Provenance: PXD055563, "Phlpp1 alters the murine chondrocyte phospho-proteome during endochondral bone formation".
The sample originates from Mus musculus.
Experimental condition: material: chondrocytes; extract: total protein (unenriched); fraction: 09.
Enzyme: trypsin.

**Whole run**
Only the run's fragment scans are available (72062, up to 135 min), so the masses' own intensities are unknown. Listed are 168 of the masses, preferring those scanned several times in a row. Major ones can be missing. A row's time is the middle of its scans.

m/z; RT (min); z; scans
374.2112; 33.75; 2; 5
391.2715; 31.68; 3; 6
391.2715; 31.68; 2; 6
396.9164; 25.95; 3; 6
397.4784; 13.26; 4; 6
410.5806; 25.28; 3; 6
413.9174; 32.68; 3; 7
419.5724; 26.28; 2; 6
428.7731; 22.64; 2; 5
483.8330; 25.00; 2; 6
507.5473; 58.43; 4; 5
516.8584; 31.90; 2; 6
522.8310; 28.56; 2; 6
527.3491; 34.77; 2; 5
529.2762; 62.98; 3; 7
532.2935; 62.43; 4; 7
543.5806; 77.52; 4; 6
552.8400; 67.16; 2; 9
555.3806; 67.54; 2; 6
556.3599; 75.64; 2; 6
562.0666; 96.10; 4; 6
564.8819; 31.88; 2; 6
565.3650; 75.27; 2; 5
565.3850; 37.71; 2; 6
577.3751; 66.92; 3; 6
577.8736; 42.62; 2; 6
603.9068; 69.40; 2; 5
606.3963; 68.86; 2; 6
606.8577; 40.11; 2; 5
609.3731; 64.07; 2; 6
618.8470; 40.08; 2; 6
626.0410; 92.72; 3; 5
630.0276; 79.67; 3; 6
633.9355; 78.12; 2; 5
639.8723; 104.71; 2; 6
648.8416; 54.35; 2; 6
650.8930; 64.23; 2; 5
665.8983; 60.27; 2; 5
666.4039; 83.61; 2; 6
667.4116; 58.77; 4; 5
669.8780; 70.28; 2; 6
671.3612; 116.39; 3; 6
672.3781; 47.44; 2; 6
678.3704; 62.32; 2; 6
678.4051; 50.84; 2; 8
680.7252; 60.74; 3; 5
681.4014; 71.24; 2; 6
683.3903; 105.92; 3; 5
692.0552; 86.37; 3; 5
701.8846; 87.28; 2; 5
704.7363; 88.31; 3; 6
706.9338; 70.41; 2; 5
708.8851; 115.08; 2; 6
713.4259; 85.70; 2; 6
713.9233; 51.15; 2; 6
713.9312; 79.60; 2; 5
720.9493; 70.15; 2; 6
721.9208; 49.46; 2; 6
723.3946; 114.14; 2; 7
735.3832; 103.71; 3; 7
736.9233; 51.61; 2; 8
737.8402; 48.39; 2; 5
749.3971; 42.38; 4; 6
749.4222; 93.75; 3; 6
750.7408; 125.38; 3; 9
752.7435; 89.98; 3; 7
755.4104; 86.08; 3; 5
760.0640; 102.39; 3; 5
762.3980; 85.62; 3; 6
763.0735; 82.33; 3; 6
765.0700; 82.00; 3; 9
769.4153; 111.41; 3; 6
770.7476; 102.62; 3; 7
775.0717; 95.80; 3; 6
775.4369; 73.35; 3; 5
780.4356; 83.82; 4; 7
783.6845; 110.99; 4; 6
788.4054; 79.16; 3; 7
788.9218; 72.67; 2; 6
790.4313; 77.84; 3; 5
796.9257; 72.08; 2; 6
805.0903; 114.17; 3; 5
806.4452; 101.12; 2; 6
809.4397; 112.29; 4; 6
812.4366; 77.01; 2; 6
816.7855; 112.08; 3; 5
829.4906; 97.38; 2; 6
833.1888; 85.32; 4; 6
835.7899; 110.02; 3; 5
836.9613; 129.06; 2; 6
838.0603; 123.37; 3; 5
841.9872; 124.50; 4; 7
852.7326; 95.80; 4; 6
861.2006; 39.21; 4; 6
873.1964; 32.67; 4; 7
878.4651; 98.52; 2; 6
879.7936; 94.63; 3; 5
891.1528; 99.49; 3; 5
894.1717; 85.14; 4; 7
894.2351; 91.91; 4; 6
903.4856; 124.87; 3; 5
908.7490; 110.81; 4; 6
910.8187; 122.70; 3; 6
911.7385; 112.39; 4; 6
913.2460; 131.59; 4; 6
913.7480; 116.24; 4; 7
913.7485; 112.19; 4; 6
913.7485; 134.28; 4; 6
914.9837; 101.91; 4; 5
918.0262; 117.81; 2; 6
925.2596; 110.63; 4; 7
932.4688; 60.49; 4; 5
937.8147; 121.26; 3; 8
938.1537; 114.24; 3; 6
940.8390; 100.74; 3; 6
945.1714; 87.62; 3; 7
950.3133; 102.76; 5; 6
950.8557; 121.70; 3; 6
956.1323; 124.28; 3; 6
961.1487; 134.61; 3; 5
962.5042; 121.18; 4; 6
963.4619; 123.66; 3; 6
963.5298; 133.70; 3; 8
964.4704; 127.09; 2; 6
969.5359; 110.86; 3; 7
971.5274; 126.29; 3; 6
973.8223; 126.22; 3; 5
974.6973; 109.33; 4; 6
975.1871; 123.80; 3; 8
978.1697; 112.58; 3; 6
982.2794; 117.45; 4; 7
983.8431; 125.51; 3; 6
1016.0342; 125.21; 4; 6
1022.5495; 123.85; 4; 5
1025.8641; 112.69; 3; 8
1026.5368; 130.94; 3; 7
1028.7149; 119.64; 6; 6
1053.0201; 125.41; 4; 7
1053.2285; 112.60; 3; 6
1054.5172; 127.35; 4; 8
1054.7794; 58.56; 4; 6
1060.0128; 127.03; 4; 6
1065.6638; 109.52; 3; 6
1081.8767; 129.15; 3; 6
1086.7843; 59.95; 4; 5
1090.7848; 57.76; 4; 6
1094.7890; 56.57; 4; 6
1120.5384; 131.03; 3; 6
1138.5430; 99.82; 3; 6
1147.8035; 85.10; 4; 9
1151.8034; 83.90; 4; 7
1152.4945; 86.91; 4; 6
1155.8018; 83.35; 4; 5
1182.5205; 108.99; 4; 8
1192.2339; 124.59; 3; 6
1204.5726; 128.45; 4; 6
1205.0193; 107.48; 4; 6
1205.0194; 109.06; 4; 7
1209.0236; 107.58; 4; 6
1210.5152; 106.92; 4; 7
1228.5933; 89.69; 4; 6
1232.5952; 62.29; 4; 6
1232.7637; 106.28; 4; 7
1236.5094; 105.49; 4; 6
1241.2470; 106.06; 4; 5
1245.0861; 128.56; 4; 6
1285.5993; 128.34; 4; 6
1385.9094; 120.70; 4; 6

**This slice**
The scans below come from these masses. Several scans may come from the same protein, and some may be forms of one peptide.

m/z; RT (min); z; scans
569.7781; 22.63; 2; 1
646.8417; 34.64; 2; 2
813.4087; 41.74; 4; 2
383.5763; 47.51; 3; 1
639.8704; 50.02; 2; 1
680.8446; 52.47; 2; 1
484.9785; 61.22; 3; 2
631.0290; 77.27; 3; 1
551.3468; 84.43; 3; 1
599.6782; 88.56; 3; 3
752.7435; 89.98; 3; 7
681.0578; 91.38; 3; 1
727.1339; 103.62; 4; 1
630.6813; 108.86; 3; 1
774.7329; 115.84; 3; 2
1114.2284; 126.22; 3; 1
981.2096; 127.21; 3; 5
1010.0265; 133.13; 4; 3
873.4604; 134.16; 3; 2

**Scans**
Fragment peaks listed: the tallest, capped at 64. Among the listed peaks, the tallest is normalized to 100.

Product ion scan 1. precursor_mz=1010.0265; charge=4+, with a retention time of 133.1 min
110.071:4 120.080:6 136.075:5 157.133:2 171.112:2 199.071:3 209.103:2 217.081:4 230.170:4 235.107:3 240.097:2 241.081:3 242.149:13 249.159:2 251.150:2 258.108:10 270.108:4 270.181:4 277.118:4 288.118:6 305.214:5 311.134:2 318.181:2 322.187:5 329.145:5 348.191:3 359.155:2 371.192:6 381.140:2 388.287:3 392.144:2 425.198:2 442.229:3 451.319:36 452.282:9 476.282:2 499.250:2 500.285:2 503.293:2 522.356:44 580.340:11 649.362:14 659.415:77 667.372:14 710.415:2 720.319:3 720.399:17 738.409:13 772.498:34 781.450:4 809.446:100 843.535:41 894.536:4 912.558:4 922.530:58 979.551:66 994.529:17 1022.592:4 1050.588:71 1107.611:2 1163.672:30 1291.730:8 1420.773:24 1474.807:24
Likeliest peptide: (tmtpro)-FQSAAIGALQEASEAYLVGLFEDTNLC(triox)AIHAK(tmtpro)
Estimated confidence: 90%
What each peak is: immonium H at 110.071; immonium F at 120.080; immonium Y at 136.075; IG internal at 171.112; SE-H2O internal at 199.071; HA internal at 209.103; SE internal at 217.081; AY internal at 235.107; QE-H2O internal at 240.097; LQ internal at 242.149; IH internal at 251.150; QE internal at 258.108; EAS-H2O internal at 270.108; LVG internal at 270.181; FE internal at 277.118; EAS internal at 288.118; tag ion at 305.214; QEA-H2O internal at 311.134; GLF internal at 318.181; AIH internal at 322.187; QEA internal at 329.145; AYL internal at 348.191; ASEA internal at 359.155; LQE internal at 371.192; FED internal at 392.144; ALQE internal at 442.229; y1 at 451.319; b1 at 452.282; y2 at 522.356; b2 at 580.340; b3-H2O at 649.362; y3 at 659.415; b3 at 667.372; a4 at 710.415; b4-H2O at 720.399; b4 at 738.409; y4 at 772.498; a5 at 781.450; b5 at 809.446; y5 at 843.535; a6 at 894.536; b6 at 922.530; b7 at 979.551; y6 at 994.529; a8 at 1022.592; b8 at 1050.588; y7 at 1107.611; b9 at 1163.672; b10 at 1291.730; b11 at 1420.773

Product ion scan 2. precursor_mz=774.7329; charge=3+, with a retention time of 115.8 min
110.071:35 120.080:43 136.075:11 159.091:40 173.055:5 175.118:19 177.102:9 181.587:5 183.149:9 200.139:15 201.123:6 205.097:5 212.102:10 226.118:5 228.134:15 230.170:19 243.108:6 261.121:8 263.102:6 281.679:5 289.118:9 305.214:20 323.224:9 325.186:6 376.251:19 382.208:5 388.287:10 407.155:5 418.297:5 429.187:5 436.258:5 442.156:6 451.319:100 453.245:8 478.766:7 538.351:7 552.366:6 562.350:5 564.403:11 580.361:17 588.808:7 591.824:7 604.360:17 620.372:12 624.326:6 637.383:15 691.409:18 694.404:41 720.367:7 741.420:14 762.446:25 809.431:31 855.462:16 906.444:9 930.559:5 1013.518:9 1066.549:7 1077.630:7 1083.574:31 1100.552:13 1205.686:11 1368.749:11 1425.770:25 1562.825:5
Likeliest peptide: NLGPINQWWLSGFDGGEK(tmtpro)
Estimated confidence: 99%
What each peak is: immonium F at 120.080; immonium W at 159.091; DG internal at 173.055; GF-CO internal at 177.102; a2 at 200.139; LS internal at 201.123; GF internal at 205.097; b2 at 228.134; NQ internal at 243.108; FD internal at 263.102; y2-H2O++ at 281.679; tag ion at 305.214; PIN internal at 325.186; b4 at 382.208; SGFD internal at 407.155; NQW internal at 429.187; y1 at 451.319; PINQ internal at 453.245; y2-H2O at 562.350; y2 at 580.361; y3 at 637.383; y4 at 694.404; b7-NH3 at 720.367; y5 at 809.431; b8-NH3 at 906.444; y7 at 1013.518; y8 at 1100.552

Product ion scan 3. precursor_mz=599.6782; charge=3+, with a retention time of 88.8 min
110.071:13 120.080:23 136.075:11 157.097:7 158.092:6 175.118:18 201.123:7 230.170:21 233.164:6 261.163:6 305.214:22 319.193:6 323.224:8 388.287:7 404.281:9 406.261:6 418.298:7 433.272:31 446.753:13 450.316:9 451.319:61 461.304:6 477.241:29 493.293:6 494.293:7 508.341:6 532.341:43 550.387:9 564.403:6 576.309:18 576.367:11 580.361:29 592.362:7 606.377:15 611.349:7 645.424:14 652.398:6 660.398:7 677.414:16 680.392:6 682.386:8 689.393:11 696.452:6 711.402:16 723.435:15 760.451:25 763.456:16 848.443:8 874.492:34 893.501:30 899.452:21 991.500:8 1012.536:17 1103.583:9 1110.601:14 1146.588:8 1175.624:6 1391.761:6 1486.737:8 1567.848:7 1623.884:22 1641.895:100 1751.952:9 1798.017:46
Likeliest peptide: (tmtpro)-TSLALDESLFR(me2)GR
Estimated confidence: 75%
What each peak is: immonium F at 120.080; y1-NH3 at 158.092; y1 at 175.118; tag ion at 305.214; b1 at 406.261; y7++ at 446.753; b2 at 493.293; b3 at 606.377; b4 at 677.414; y6 at 763.456; y7-H2O at 874.492; b8-H2O at 1103.583; y12 at 1391.761

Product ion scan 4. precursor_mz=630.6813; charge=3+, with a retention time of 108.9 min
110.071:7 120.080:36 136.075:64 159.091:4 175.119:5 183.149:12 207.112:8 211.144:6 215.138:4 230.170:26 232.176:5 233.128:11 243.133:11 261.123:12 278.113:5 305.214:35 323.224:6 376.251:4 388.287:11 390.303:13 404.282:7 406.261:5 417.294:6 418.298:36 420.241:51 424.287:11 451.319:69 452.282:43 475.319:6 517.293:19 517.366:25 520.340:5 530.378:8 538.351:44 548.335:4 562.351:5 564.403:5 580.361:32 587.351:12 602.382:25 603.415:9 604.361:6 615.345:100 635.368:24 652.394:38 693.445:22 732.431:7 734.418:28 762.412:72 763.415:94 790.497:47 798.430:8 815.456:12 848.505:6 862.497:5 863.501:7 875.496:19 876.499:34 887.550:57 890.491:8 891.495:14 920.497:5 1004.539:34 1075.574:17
Likeliest peptide: (tmtpro)-FYFLEAYNSK(tmtpro)
Estimated confidence: 99%
What each peak is: immonium F at 120.080; immonium Y at 136.075; LE-CO internal at 215.138; LE internal at 243.133; YN internal at 278.113; tag ion at 305.214; a1 at 424.287; y1 at 451.319; b1 at 452.282; y2-H2O at 520.340; y2 at 538.351; a2 at 587.351; b2 at 615.345; y3-NH3 at 635.368; y3 at 652.394; a3 at 734.418; b3 at 762.412; y4-NH3 at 798.430; y4 at 815.456; b4 at 875.496; b5 at 1004.539; b6 at 1075.574
Probably mixed in: (tmtpro)-DPIPYLPPLEK(tmtpro) [z=3] - b2 at 517.293; y2 at 580.361; y3 at 693.445; y4 at 790.497; y5 at 887.550; b5 at 890.491

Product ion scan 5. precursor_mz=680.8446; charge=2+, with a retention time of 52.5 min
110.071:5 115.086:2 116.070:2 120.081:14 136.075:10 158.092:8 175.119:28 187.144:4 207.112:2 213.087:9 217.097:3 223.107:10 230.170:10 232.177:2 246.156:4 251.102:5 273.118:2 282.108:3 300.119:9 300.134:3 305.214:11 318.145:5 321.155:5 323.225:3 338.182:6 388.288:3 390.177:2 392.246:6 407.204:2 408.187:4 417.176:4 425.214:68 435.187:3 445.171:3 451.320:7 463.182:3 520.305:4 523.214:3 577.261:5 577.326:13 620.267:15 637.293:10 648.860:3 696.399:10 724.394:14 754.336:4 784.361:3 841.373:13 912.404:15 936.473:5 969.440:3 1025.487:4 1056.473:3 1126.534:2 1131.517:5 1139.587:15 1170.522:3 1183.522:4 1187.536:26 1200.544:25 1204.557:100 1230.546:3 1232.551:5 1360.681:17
Likeliest peptide: (tmtpro)-SQGFPDSYR
Estimated confidence: 99%
What each peak is: immonium F at 120.081; immonium Y at 136.075; y1-NH3 at 158.092; y1 at 175.119; PDS-H2O internal at 282.108; PDS internal at 300.119; tag ion at 305.214; y2-NH3 at 321.155; y2 at 338.182; b1 at 392.246; y3-H2O at 407.204; y3-NH3 at 408.187; GFPD internal at 417.176; y3 at 425.214; PDSY internal at 463.182; b2 at 520.305; y4-NH3 at 523.214; b3 at 577.326; y5-NH3 at 620.267; y5 at 637.293; a4 at 696.399; b4 at 724.394; y6 at 784.361; b6 at 936.473; y8 at 969.440; p at 1360.681

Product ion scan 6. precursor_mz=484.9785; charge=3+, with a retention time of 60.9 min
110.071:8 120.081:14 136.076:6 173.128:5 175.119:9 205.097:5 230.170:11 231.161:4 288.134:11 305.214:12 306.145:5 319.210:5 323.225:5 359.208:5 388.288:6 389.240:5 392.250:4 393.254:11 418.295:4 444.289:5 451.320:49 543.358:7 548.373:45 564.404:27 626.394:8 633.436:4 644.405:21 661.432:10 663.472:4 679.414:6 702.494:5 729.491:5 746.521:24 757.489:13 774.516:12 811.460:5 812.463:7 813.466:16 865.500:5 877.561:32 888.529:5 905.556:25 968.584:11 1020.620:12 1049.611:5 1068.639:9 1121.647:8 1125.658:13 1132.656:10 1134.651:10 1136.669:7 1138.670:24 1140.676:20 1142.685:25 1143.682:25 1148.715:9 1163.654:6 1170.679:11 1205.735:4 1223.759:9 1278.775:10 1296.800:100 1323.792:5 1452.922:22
Likeliest peptide: (tmtpro)-RVTIMPK(tmtpro)
Estimated confidence: 99%
What each peak is: b1++ at 231.161; tag ion at 305.214; y1 at 451.320; b2-NH3 at 543.358; y2 at 548.373; a3 at 633.436; b3-NH3 at 644.405; b3 at 661.432; y3 at 679.414; a4 at 746.521; b4-NH3 at 757.489; b4 at 774.516; a5 at 877.561; b5-NH3 at 888.529; b5 at 905.556; p at 1452.922

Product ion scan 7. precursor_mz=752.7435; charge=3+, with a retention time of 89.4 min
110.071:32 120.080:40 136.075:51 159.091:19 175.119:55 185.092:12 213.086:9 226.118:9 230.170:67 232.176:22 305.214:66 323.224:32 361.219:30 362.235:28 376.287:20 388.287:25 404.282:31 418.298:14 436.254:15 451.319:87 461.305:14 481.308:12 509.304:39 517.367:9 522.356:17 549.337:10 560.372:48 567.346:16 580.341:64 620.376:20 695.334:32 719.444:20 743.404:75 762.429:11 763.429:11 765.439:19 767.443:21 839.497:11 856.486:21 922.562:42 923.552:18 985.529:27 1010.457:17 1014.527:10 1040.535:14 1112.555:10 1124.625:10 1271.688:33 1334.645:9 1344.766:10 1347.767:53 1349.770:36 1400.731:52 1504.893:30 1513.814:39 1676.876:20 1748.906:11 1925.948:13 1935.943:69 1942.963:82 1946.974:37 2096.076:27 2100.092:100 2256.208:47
Likeliest peptide: (tmtpro)-GFAYIEFSDK(tmtpro)ESVR
Estimated confidence: 99%
What each peak is: immonium F at 120.080; immonium Y at 136.075; y1 at 175.119; tag ion at 305.214; y3 at 361.219; b1 at 362.235; a2 at 481.308; b2 at 509.304; b3 at 580.341; b4 at 743.404; b5 at 856.486; y5 at 922.562; b6 at 985.529; y7 at 1124.625; y8 at 1271.688; b9 at 1334.645; y9 at 1400.731; y10 at 1513.814; y11 at 1676.876; p at 2256.208

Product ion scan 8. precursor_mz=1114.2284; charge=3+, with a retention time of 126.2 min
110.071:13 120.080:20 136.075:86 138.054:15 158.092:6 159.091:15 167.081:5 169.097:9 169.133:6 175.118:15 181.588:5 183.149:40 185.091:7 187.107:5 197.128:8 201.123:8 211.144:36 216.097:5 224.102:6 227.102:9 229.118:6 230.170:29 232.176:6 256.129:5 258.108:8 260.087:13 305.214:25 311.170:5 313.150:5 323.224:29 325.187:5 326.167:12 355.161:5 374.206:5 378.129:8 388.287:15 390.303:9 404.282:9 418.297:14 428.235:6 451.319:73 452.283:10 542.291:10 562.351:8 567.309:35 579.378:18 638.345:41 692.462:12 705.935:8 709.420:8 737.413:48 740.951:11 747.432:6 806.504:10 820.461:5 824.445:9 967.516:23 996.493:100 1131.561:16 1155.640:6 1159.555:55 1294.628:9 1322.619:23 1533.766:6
Likeliest peptide: not identified

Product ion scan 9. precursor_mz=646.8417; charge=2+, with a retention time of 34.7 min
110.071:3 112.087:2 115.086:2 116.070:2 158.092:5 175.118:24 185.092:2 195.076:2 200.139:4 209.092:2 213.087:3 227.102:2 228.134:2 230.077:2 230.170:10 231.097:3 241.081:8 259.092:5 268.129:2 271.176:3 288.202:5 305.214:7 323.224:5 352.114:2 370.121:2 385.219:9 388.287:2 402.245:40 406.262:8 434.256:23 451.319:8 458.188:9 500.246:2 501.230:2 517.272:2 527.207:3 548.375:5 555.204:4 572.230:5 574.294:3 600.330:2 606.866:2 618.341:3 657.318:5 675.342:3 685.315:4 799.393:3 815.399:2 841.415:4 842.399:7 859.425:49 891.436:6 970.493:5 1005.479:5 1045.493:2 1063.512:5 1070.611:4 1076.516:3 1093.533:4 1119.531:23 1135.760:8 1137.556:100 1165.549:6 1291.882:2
Likeliest peptide: (tmtpro)-EPSTGDNIR
Estimated confidence: 99%
What each peak is: immonium R-NH3 at 112.087; y1-NH3 at 158.092; y1 at 175.118; PS internal at 185.092; NI-CO internal at 200.139; NI internal at 228.134; DN internal at 230.077; y2-NH3 at 271.176; y2 at 288.202; tag ion at 305.214; y3-NH3 at 385.219; y3 at 402.245; a1 at 406.262; b1 at 434.256; PSTGD internal at 458.188; y4-NH3 at 500.246; y4 at 517.272; PSTGDN internal at 572.230; y5 at 574.294; b3-H2O at 600.330; b3 at 618.341; y6 at 675.342; y8-H2O at 841.415; y8-NH3 at 842.399; y8 at 859.425; b6 at 891.436; b7 at 1005.479

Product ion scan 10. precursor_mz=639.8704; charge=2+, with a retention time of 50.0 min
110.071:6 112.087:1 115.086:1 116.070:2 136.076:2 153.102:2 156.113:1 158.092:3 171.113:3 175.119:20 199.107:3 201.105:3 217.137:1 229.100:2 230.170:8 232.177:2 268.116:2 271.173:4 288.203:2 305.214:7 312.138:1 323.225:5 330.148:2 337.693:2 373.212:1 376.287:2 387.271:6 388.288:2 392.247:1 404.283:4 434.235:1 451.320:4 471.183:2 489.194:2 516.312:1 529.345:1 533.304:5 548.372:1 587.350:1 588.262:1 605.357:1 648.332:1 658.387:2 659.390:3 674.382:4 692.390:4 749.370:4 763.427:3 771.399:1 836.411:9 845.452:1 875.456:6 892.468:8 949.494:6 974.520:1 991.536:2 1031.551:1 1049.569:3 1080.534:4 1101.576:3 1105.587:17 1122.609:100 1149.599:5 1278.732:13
Likeliest peptide: (tmtpro)-VSNSAEVIR
Estimated confidence: 99%
What each peak is: immonium R-NH3 at 112.087; y1-NH3 at 158.092; y1 at 175.119; y2-NH3 at 271.173; y2 at 288.203; tag ion at 305.214; y6++ at 337.693; a1 at 376.287; y3 at 387.271; b1 at 404.283; y4 at 516.312; y5 at 587.350; b3 at 605.357; y6 at 674.382; b4 at 692.390; b5 at 763.427; y7-NH3 at 771.399; y8 at 875.456; b6 at 892.468; b7 at 991.536; p at 1278.732

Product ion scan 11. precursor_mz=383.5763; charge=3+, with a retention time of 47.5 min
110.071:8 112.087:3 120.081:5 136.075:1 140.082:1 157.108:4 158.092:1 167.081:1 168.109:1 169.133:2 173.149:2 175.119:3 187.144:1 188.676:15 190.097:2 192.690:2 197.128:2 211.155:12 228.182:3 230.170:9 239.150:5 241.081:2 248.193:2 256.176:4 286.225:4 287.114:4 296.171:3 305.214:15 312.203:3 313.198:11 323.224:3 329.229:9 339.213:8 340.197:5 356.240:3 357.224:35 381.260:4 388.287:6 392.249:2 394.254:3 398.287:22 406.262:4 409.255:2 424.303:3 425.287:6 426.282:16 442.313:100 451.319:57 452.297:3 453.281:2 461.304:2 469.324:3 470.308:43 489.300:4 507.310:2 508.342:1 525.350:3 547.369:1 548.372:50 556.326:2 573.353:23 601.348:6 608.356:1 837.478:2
Against scan 6, this peptide measures about 304.21 Da lighter. Shared peaks include that scan's y1 and y2. Shifted by that mass: that scan's b3 to 357.224, b4 to 470.308, b5 to 601.348.
Likeliest peptide: RVTIMPK(tmtpro)
Estimated confidence: 99%
What each peak is: immonium R-NH3 at 112.087; b2-NH3++ at 120.081; a2 at 228.182; b2-NH3 at 239.150; b2 at 256.176; tag ion at 305.214; a3 at 329.229; b3-H2O at 339.213; b3-NH3 at 340.197; b3 at 357.224; a4 at 442.313; y1 at 451.319; b4-H2O at 452.297; b4-NH3 at 453.281; b4 at 470.308; y2 at 548.372; a5 at 573.353; b5 at 601.348

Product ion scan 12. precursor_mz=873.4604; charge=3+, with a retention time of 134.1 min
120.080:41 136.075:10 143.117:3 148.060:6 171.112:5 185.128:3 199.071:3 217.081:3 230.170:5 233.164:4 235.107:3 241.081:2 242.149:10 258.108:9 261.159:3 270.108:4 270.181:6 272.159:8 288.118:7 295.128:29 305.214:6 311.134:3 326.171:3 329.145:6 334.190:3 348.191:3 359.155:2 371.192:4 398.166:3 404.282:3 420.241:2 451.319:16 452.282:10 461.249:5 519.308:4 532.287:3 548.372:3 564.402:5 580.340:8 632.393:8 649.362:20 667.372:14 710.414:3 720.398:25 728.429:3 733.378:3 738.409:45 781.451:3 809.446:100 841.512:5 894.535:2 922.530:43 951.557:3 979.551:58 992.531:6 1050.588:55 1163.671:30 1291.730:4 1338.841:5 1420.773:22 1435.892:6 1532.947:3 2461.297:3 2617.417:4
Relative to scan 1, this peptide measures about 1418.72 Da lighter. Shared peaks include scan 1's b4, b5, b6, b7, b8, b9, b10 and b11.
Likeliest peptide: (tmtpro)-FQSAAIGALQEASEAYLVGLFE
Estimated confidence: 99%
What each peak is: immonium F at 120.080; immonium Y at 136.075; IG-CO internal at 143.117; y1 at 148.060; IG internal at 171.112; AI internal at 185.128; SE-H2O internal at 199.071; SE internal at 217.081; LF-CO internal at 233.164; AY internal at 235.107; LQ internal at 242.149; QE internal at 258.108; LF internal at 261.159; EAS-H2O internal at 270.108; LVG internal at 270.181; EAS internal at 288.118; y2 at 295.128; tag ion at 305.214; QEA-H2O internal at 311.134; QEA internal at 329.145; AYL internal at 348.191; ASEA internal at 359.155; LQE internal at 371.192; b1 at 452.282; b2 at 580.340; b3-H2O at 649.362; b3 at 667.372; a4 at 710.414; b4-H2O at 720.398; b4 at 738.409; a5 at 781.451; b5 at 809.446; a6 at 894.535; b6 at 922.530; a7 at 951.557; b7 at 979.551; b8 at 1050.588; b9 at 1163.671; b10 at 1291.730; b11 at 1420.773

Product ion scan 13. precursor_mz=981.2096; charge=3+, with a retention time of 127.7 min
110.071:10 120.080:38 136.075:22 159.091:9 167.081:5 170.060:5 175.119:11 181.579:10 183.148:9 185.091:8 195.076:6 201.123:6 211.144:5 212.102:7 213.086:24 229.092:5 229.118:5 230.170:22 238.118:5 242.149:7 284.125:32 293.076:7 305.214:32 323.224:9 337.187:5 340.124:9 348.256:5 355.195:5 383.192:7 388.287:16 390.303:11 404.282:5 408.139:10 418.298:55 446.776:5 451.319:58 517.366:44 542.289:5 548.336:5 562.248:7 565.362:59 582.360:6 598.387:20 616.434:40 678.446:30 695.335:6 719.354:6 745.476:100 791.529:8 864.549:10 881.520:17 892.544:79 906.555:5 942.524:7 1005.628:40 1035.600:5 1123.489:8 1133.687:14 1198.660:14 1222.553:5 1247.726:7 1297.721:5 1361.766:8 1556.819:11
Likeliest peptide: (tmtpro)-IVVEFLQNNPDAVYEDLINK(tmtpro)
Estimated confidence: 99%
What each peak is: immonium F at 120.080; immonium Y at 136.075; PD-CO internal at 185.091; VE-CO internal at 201.123; NP internal at 212.102; PD internal at 213.086; NN internal at 229.092; VE internal at 229.118; LQ internal at 242.149; PDA internal at 284.125; tag ion at 305.214; PDAV internal at 383.192; a1 at 390.303; YED internal at 408.139; b1 at 418.298; y1 at 451.319; b2 at 517.366; y2-NH3 at 548.336; y2 at 565.362; b3 at 616.434; y3 at 678.446; b4 at 745.476; y4 at 791.529; a5 at 864.549; b5 at 892.544; y5 at 906.555; b6 at 1005.628; y6 at 1035.600; b7 at 1133.687; y7 at 1198.660; b8 at 1247.726; y8 at 1297.721; b9 at 1361.766; b11-NH3 at 1556.819

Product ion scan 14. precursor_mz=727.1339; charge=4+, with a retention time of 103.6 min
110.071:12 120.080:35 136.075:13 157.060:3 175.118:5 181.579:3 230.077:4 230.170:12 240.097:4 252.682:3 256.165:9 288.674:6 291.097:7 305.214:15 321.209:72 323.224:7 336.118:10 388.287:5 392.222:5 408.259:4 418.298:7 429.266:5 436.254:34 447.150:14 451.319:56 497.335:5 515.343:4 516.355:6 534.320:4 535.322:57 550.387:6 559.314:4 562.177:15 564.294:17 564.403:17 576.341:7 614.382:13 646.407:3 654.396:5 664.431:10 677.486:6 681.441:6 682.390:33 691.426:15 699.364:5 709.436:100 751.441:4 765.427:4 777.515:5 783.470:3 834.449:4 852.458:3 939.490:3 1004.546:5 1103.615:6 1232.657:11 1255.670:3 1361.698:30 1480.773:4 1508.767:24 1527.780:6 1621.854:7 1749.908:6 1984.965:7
Likeliest peptide: (tmtpro)-RDPPAYVEEFLQQYNHYK(tmtpro)
Estimated confidence: 99%
What each peak is: immonium H at 110.071; immonium F at 120.080; immonium Y at 136.075; b2++ at 288.674; tag ion at 305.214; y1 at 451.319; b2-NH3 at 559.314; b2 at 576.341; y2 at 614.382; y3 at 751.441; b13++ at 939.490; b6 at 1004.546; b7 at 1103.615; b8 at 1232.657; b9 at 1361.698; a10 at 1480.773; b10 at 1508.767; y9-NH3 at 1527.780; b11 at 1621.854; b12 at 1749.908

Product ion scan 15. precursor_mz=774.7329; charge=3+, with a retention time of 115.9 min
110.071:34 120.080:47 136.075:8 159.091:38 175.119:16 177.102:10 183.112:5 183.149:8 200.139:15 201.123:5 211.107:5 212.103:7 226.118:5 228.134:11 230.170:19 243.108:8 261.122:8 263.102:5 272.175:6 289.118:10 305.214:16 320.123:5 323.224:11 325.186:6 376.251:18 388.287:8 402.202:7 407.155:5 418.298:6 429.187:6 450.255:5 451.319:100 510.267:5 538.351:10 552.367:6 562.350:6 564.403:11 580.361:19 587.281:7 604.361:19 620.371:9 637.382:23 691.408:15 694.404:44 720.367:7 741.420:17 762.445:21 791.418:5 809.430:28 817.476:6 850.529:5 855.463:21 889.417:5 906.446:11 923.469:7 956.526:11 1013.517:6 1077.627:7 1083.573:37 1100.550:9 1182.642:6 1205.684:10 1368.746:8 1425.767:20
The same precursor as scan 2 and at about the same time. Shared peaks include scan 2's b2, y1, y2, y3, y4, y5, y7 and y8.
Likeliest peptide: NLGPINQWWLSGFDGGEK(tmtpro)
Estimated confidence: 99%
What each peak is: immonium F at 120.080; immonium W at 159.091; LS-H2O internal at 183.112; a2 at 200.139; LS internal at 201.123; b2-NH3 at 211.107; b2 at 228.134; NQ internal at 243.108; FD internal at 263.102; tag ion at 305.214; GFD internal at 320.123; PIN internal at 325.186; SGFD internal at 407.155; NQW internal at 429.187; y1 at 451.319; y2-H2O at 562.350; y2 at 580.361; y3 at 637.382; y4 at 694.404; b7-NH3 at 720.367; y5-H2O at 791.418; y5 at 809.430; b8-NH3 at 906.446; b8 at 923.469; y7 at 1013.517; y8 at 1100.550

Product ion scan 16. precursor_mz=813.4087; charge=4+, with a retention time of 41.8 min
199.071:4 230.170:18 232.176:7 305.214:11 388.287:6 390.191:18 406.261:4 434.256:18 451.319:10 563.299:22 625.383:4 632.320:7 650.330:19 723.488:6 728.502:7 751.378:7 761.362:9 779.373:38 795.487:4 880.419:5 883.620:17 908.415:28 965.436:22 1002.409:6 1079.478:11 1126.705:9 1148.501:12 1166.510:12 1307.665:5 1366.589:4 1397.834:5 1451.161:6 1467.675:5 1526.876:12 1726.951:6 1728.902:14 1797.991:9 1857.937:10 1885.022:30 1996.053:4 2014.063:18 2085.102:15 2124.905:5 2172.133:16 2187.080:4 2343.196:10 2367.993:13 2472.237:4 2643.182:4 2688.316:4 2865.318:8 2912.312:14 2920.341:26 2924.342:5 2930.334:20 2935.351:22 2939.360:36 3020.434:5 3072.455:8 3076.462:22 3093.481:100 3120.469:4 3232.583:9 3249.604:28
Likeliest peptide: (tmtpro)-EESEEGNSAESAAEERDQDK(tmtpro)K(tmtpro)
Estimated confidence: 99%
What each peak is: tag ion at 305.214; a1 at 406.261; b1 at 434.256; y1 at 451.319; b2 at 563.299; b3-H2O at 632.320; b3 at 650.330; a4 at 751.378; b4-H2O at 761.362; b4 at 779.373; a5 at 880.419; y2 at 883.620; b5 at 908.415; b6 at 965.436; b7 at 1079.478; y4 at 1126.705; b8-H2O at 1148.501; b8 at 1166.510; b10 at 1366.589; y6 at 1397.834; y7 at 1526.876; y9 at 1726.951; y10 at 1797.991; y11 at 1885.022; y12-H2O at 1996.053; y12 at 2014.063; y13 at 2085.102; b17 at 2124.905; y14 at 2172.133; y16 at 2343.196; b19 at 2367.993; y17 at 2472.237; y19 at 2688.316

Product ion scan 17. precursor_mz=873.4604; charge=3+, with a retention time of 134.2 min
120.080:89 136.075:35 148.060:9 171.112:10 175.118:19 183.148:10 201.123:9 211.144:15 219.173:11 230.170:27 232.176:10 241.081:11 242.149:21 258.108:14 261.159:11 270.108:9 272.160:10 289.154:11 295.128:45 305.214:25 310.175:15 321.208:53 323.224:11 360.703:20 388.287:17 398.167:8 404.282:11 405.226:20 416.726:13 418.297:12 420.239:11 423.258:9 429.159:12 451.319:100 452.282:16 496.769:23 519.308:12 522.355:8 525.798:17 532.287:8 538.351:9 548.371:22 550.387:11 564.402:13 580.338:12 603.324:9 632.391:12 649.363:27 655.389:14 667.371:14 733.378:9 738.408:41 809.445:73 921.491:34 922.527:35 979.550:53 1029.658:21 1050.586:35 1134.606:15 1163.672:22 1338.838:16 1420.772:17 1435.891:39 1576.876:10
The same precursor as scan 12 and at about the same time. Shared peaks include that scan's b5, b6, b7, b8, b9, b11, y1 and y2.
Likeliest peptide: (tmtpro)-FQSAAIGALQEASEAYLVGLFE
Estimated confidence: 99%
What each peak is: immonium F at 120.080; immonium Y at 136.075; y1 at 148.060; AIG internal at 242.149; y2 at 295.128; tag ion at 305.214; b1 at 452.282; b2 at 580.338; b3-H2O at 649.363; b3 at 667.371; b4 at 738.408; b5 at 809.445; b6 at 922.527; b7 at 979.550; b8 at 1050.586; b9 at 1163.672; b11 at 1420.772

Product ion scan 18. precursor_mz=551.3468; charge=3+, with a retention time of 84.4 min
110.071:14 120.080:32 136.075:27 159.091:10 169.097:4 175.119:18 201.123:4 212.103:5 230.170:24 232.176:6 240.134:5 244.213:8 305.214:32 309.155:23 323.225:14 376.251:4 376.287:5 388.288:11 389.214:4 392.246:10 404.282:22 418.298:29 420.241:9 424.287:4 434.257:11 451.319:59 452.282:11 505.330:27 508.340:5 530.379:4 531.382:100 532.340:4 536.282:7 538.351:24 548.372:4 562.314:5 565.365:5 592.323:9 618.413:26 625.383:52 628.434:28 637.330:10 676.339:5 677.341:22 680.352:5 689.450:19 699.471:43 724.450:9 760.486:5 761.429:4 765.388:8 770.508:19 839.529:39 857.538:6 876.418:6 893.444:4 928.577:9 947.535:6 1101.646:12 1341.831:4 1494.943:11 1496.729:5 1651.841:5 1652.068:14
Likeliest peptide: (tmtpro)-LLPAASAVSSK(tmtpro)
Estimated confidence: 99%
What each peak is: PA internal at 169.097; PAA internal at 240.134; tag ion at 305.214; b1 at 418.298; y1 at 451.319; b2 at 531.382; y2 at 538.351; y3 at 625.383; b3 at 628.434; b4 at 699.471; y4 at 724.450; b5 at 770.508; b6-H2O at 839.529; b6 at 857.538; b7 at 928.577

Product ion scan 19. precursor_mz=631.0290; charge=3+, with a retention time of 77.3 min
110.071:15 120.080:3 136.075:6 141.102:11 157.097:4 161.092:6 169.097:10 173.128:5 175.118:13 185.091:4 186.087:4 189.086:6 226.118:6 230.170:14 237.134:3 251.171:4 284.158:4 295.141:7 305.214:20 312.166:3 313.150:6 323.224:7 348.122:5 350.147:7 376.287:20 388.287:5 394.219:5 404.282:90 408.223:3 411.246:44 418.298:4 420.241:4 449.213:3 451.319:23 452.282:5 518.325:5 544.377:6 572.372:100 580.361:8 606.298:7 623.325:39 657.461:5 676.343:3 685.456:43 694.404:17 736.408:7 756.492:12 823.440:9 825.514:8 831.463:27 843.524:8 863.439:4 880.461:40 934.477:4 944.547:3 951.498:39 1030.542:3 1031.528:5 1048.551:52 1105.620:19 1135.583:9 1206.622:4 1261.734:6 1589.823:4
Likeliest peptide: (tmtpro)-VPALASPAGSLPDHVR
Estimated confidence: 99%
What each peak is: immonium H at 110.071; PA-CO internal at 141.102; SP-CO internal at 157.097; PA internal at 169.097; y1 at 175.118; SP internal at 185.091; PAG internal at 226.118; HV internal at 237.134; tag ion at 305.214; y5++ at 312.166; SPAG internal at 313.150; PDH internal at 350.147; a1 at 376.287; y3-NH3 at 394.219; b1 at 404.282; y3 at 411.246; PDHV internal at 449.213; a3 at 544.377; b3 at 572.372; y5-NH3 at 606.298; y5 at 623.325; a4 at 657.461; b4 at 685.456; y6 at 736.408; b5 at 756.492; y7 at 823.440; b6-H2O at 825.514; b6 at 843.524; y8-NH3 at 863.439; y8 at 880.461; y9-NH3 at 934.477; y9 at 951.498; y10-H2O at 1030.542; y10-NH3 at 1031.528; y10 at 1048.551; y11 at 1135.583; y12 at 1206.622

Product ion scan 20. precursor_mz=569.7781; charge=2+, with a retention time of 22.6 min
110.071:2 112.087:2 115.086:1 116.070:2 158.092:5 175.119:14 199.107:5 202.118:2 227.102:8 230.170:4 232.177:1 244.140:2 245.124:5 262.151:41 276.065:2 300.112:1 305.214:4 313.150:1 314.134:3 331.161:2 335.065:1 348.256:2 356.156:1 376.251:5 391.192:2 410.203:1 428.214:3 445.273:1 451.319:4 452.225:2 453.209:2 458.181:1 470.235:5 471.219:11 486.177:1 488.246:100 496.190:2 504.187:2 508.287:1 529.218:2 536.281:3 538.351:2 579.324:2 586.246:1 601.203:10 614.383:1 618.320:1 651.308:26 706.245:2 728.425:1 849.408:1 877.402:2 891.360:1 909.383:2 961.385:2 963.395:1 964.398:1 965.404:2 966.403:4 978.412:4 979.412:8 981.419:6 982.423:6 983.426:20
Likeliest peptide: (tmtpro)-AC(cam)DPESR
Estimated confidence: 99%
What each peak is: immonium R-NH3 at 112.087; y1-NH3 at 158.092; y1 at 175.119; PE-CO internal at 199.107; PE internal at 227.102; y2-H2O at 244.140; y2-NH3 at 245.124; y2 at 262.151; C(cam)D internal at 276.065; tag ion at 305.214; PES internal at 314.134; a1 at 348.256; b1 at 376.251; y3 at 391.192; y4-H2O at 470.235; y4-NH3 at 471.219; y4 at 488.246; a2 at 508.287; b2 at 536.281; y5-NH3 at 586.246; b3 at 651.308; a5 at 849.408; b5 at 877.402

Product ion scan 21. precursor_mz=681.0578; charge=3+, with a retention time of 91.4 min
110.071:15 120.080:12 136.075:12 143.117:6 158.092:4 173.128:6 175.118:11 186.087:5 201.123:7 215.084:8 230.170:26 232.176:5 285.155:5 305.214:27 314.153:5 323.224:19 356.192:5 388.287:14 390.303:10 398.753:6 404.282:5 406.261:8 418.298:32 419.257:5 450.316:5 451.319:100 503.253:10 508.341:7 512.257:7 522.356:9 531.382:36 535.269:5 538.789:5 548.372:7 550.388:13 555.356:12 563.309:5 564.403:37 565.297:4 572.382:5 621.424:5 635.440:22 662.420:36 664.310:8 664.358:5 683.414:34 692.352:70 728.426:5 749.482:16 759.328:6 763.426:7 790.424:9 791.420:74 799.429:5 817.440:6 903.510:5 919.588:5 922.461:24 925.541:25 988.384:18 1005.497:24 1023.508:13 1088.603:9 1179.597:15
Likeliest peptide: (tmtpro)-NSGEVMTVGINAIK(tmtpro)
Estimated confidence: 99%
What each peak is: NA-CO internal at 158.092; TV-CO internal at 173.128; NA internal at 186.087; TV internal at 201.123; GIN internal at 285.155; tag ion at 305.214; GINA internal at 356.192; b1 at 419.257; y1 at 451.319; b3 at 563.309; y2 at 564.403; y3 at 635.440; a4 at 664.358; b4 at 692.352; y4 at 749.482; a5 at 763.426; b5 at 791.420; y6 at 919.588; b6 at 922.461; b7-H2O at 1005.497; b7 at 1023.508; b9 at 1179.597

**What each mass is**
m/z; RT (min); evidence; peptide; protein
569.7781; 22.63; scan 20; (tmtpro)-AC(cam)DPESR; Dnmt1
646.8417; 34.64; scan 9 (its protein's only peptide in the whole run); (tmtpro)-EPSTGDNIR; Smim7 (rests on one peptide)
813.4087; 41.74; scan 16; (tmtpro)-EESEEGNSAESAAEERDQDK(tmtpro)K(tmtpro); Dnmt1
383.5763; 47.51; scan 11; RVTIMPK(tmtpro); H3-3a (or a close relative)
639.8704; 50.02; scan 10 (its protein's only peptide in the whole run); (tmtpro)-VSNSAEVIR; Xrcc4 (rests on one peptide)
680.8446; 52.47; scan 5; (tmtpro)-SQGFPDSYR; Dnmt1
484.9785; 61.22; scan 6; (tmtpro)-RVTIMPK(tmtpro); H3-3a (or a close relative)
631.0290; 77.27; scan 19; (tmtpro)-VPALASPAGSLPDHVR; Dnmt1
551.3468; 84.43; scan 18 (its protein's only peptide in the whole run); (tmtpro)-LLPAASAVSSK(tmtpro); Tnrc6a (rests on one peptide)
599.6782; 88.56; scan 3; (tmtpro)-TSLALDESLFR(me2)GR (uncertain); Pabpn1, if the peptide is right
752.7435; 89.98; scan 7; (tmtpro)-GFAYIEFSDK(tmtpro)ESVR; Pabpn1
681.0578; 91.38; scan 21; (tmtpro)-NSGEVMTVGINAIK(tmtpro); Sdad1
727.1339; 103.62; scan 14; (tmtpro)-RDPPAYVEEFLQQYNHYK(tmtpro); Sdad1
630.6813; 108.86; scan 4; (tmtpro)-FYFLEAYNSK(tmtpro); Dnmt1
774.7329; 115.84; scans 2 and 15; NLGPINQWWLSGFDGGEK(tmtpro); Dnmt1
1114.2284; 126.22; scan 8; unlabelled; -
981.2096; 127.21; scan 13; (tmtpro)-IVVEFLQNNPDAVYEDLINK(tmtpro); Dnmt1
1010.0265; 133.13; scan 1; (tmtpro)-FQSAAIGALQEASEAYLVGLFEDTNLC(triox)AIHAK(tmtpro); H3-3a (or a close relative)
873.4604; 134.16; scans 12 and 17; (tmtpro)-FQSAAIGALQEASEAYLVGLFE; H3-3a (or a close relative)

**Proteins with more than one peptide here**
- Scans 1, 6, 11, 12 and 17: 3 peptides of Histone H3.3 (H3-3a, P84244). These scans cover residues 85-123 of its 136 residues. Each could also come from a close relative.
- Scans 2, 4, 5, 13, 15, 16, 19 and 20: 7 peptides of DNA (cytosine-5)-methyltransferase 1 (Dnmt1, P13864). These scans cover residues 10-25, 180-200, 463-480, 517-536, 1086-1095, 1486-1492 and 1558-1566 of its 1620 residues.
- Scans 14 and 21: 2 peptides of Protein SDA1 homolog (Sdad1, Q80UZ2). These scans cover residues 22-39 and 386-399 of its 687 residues.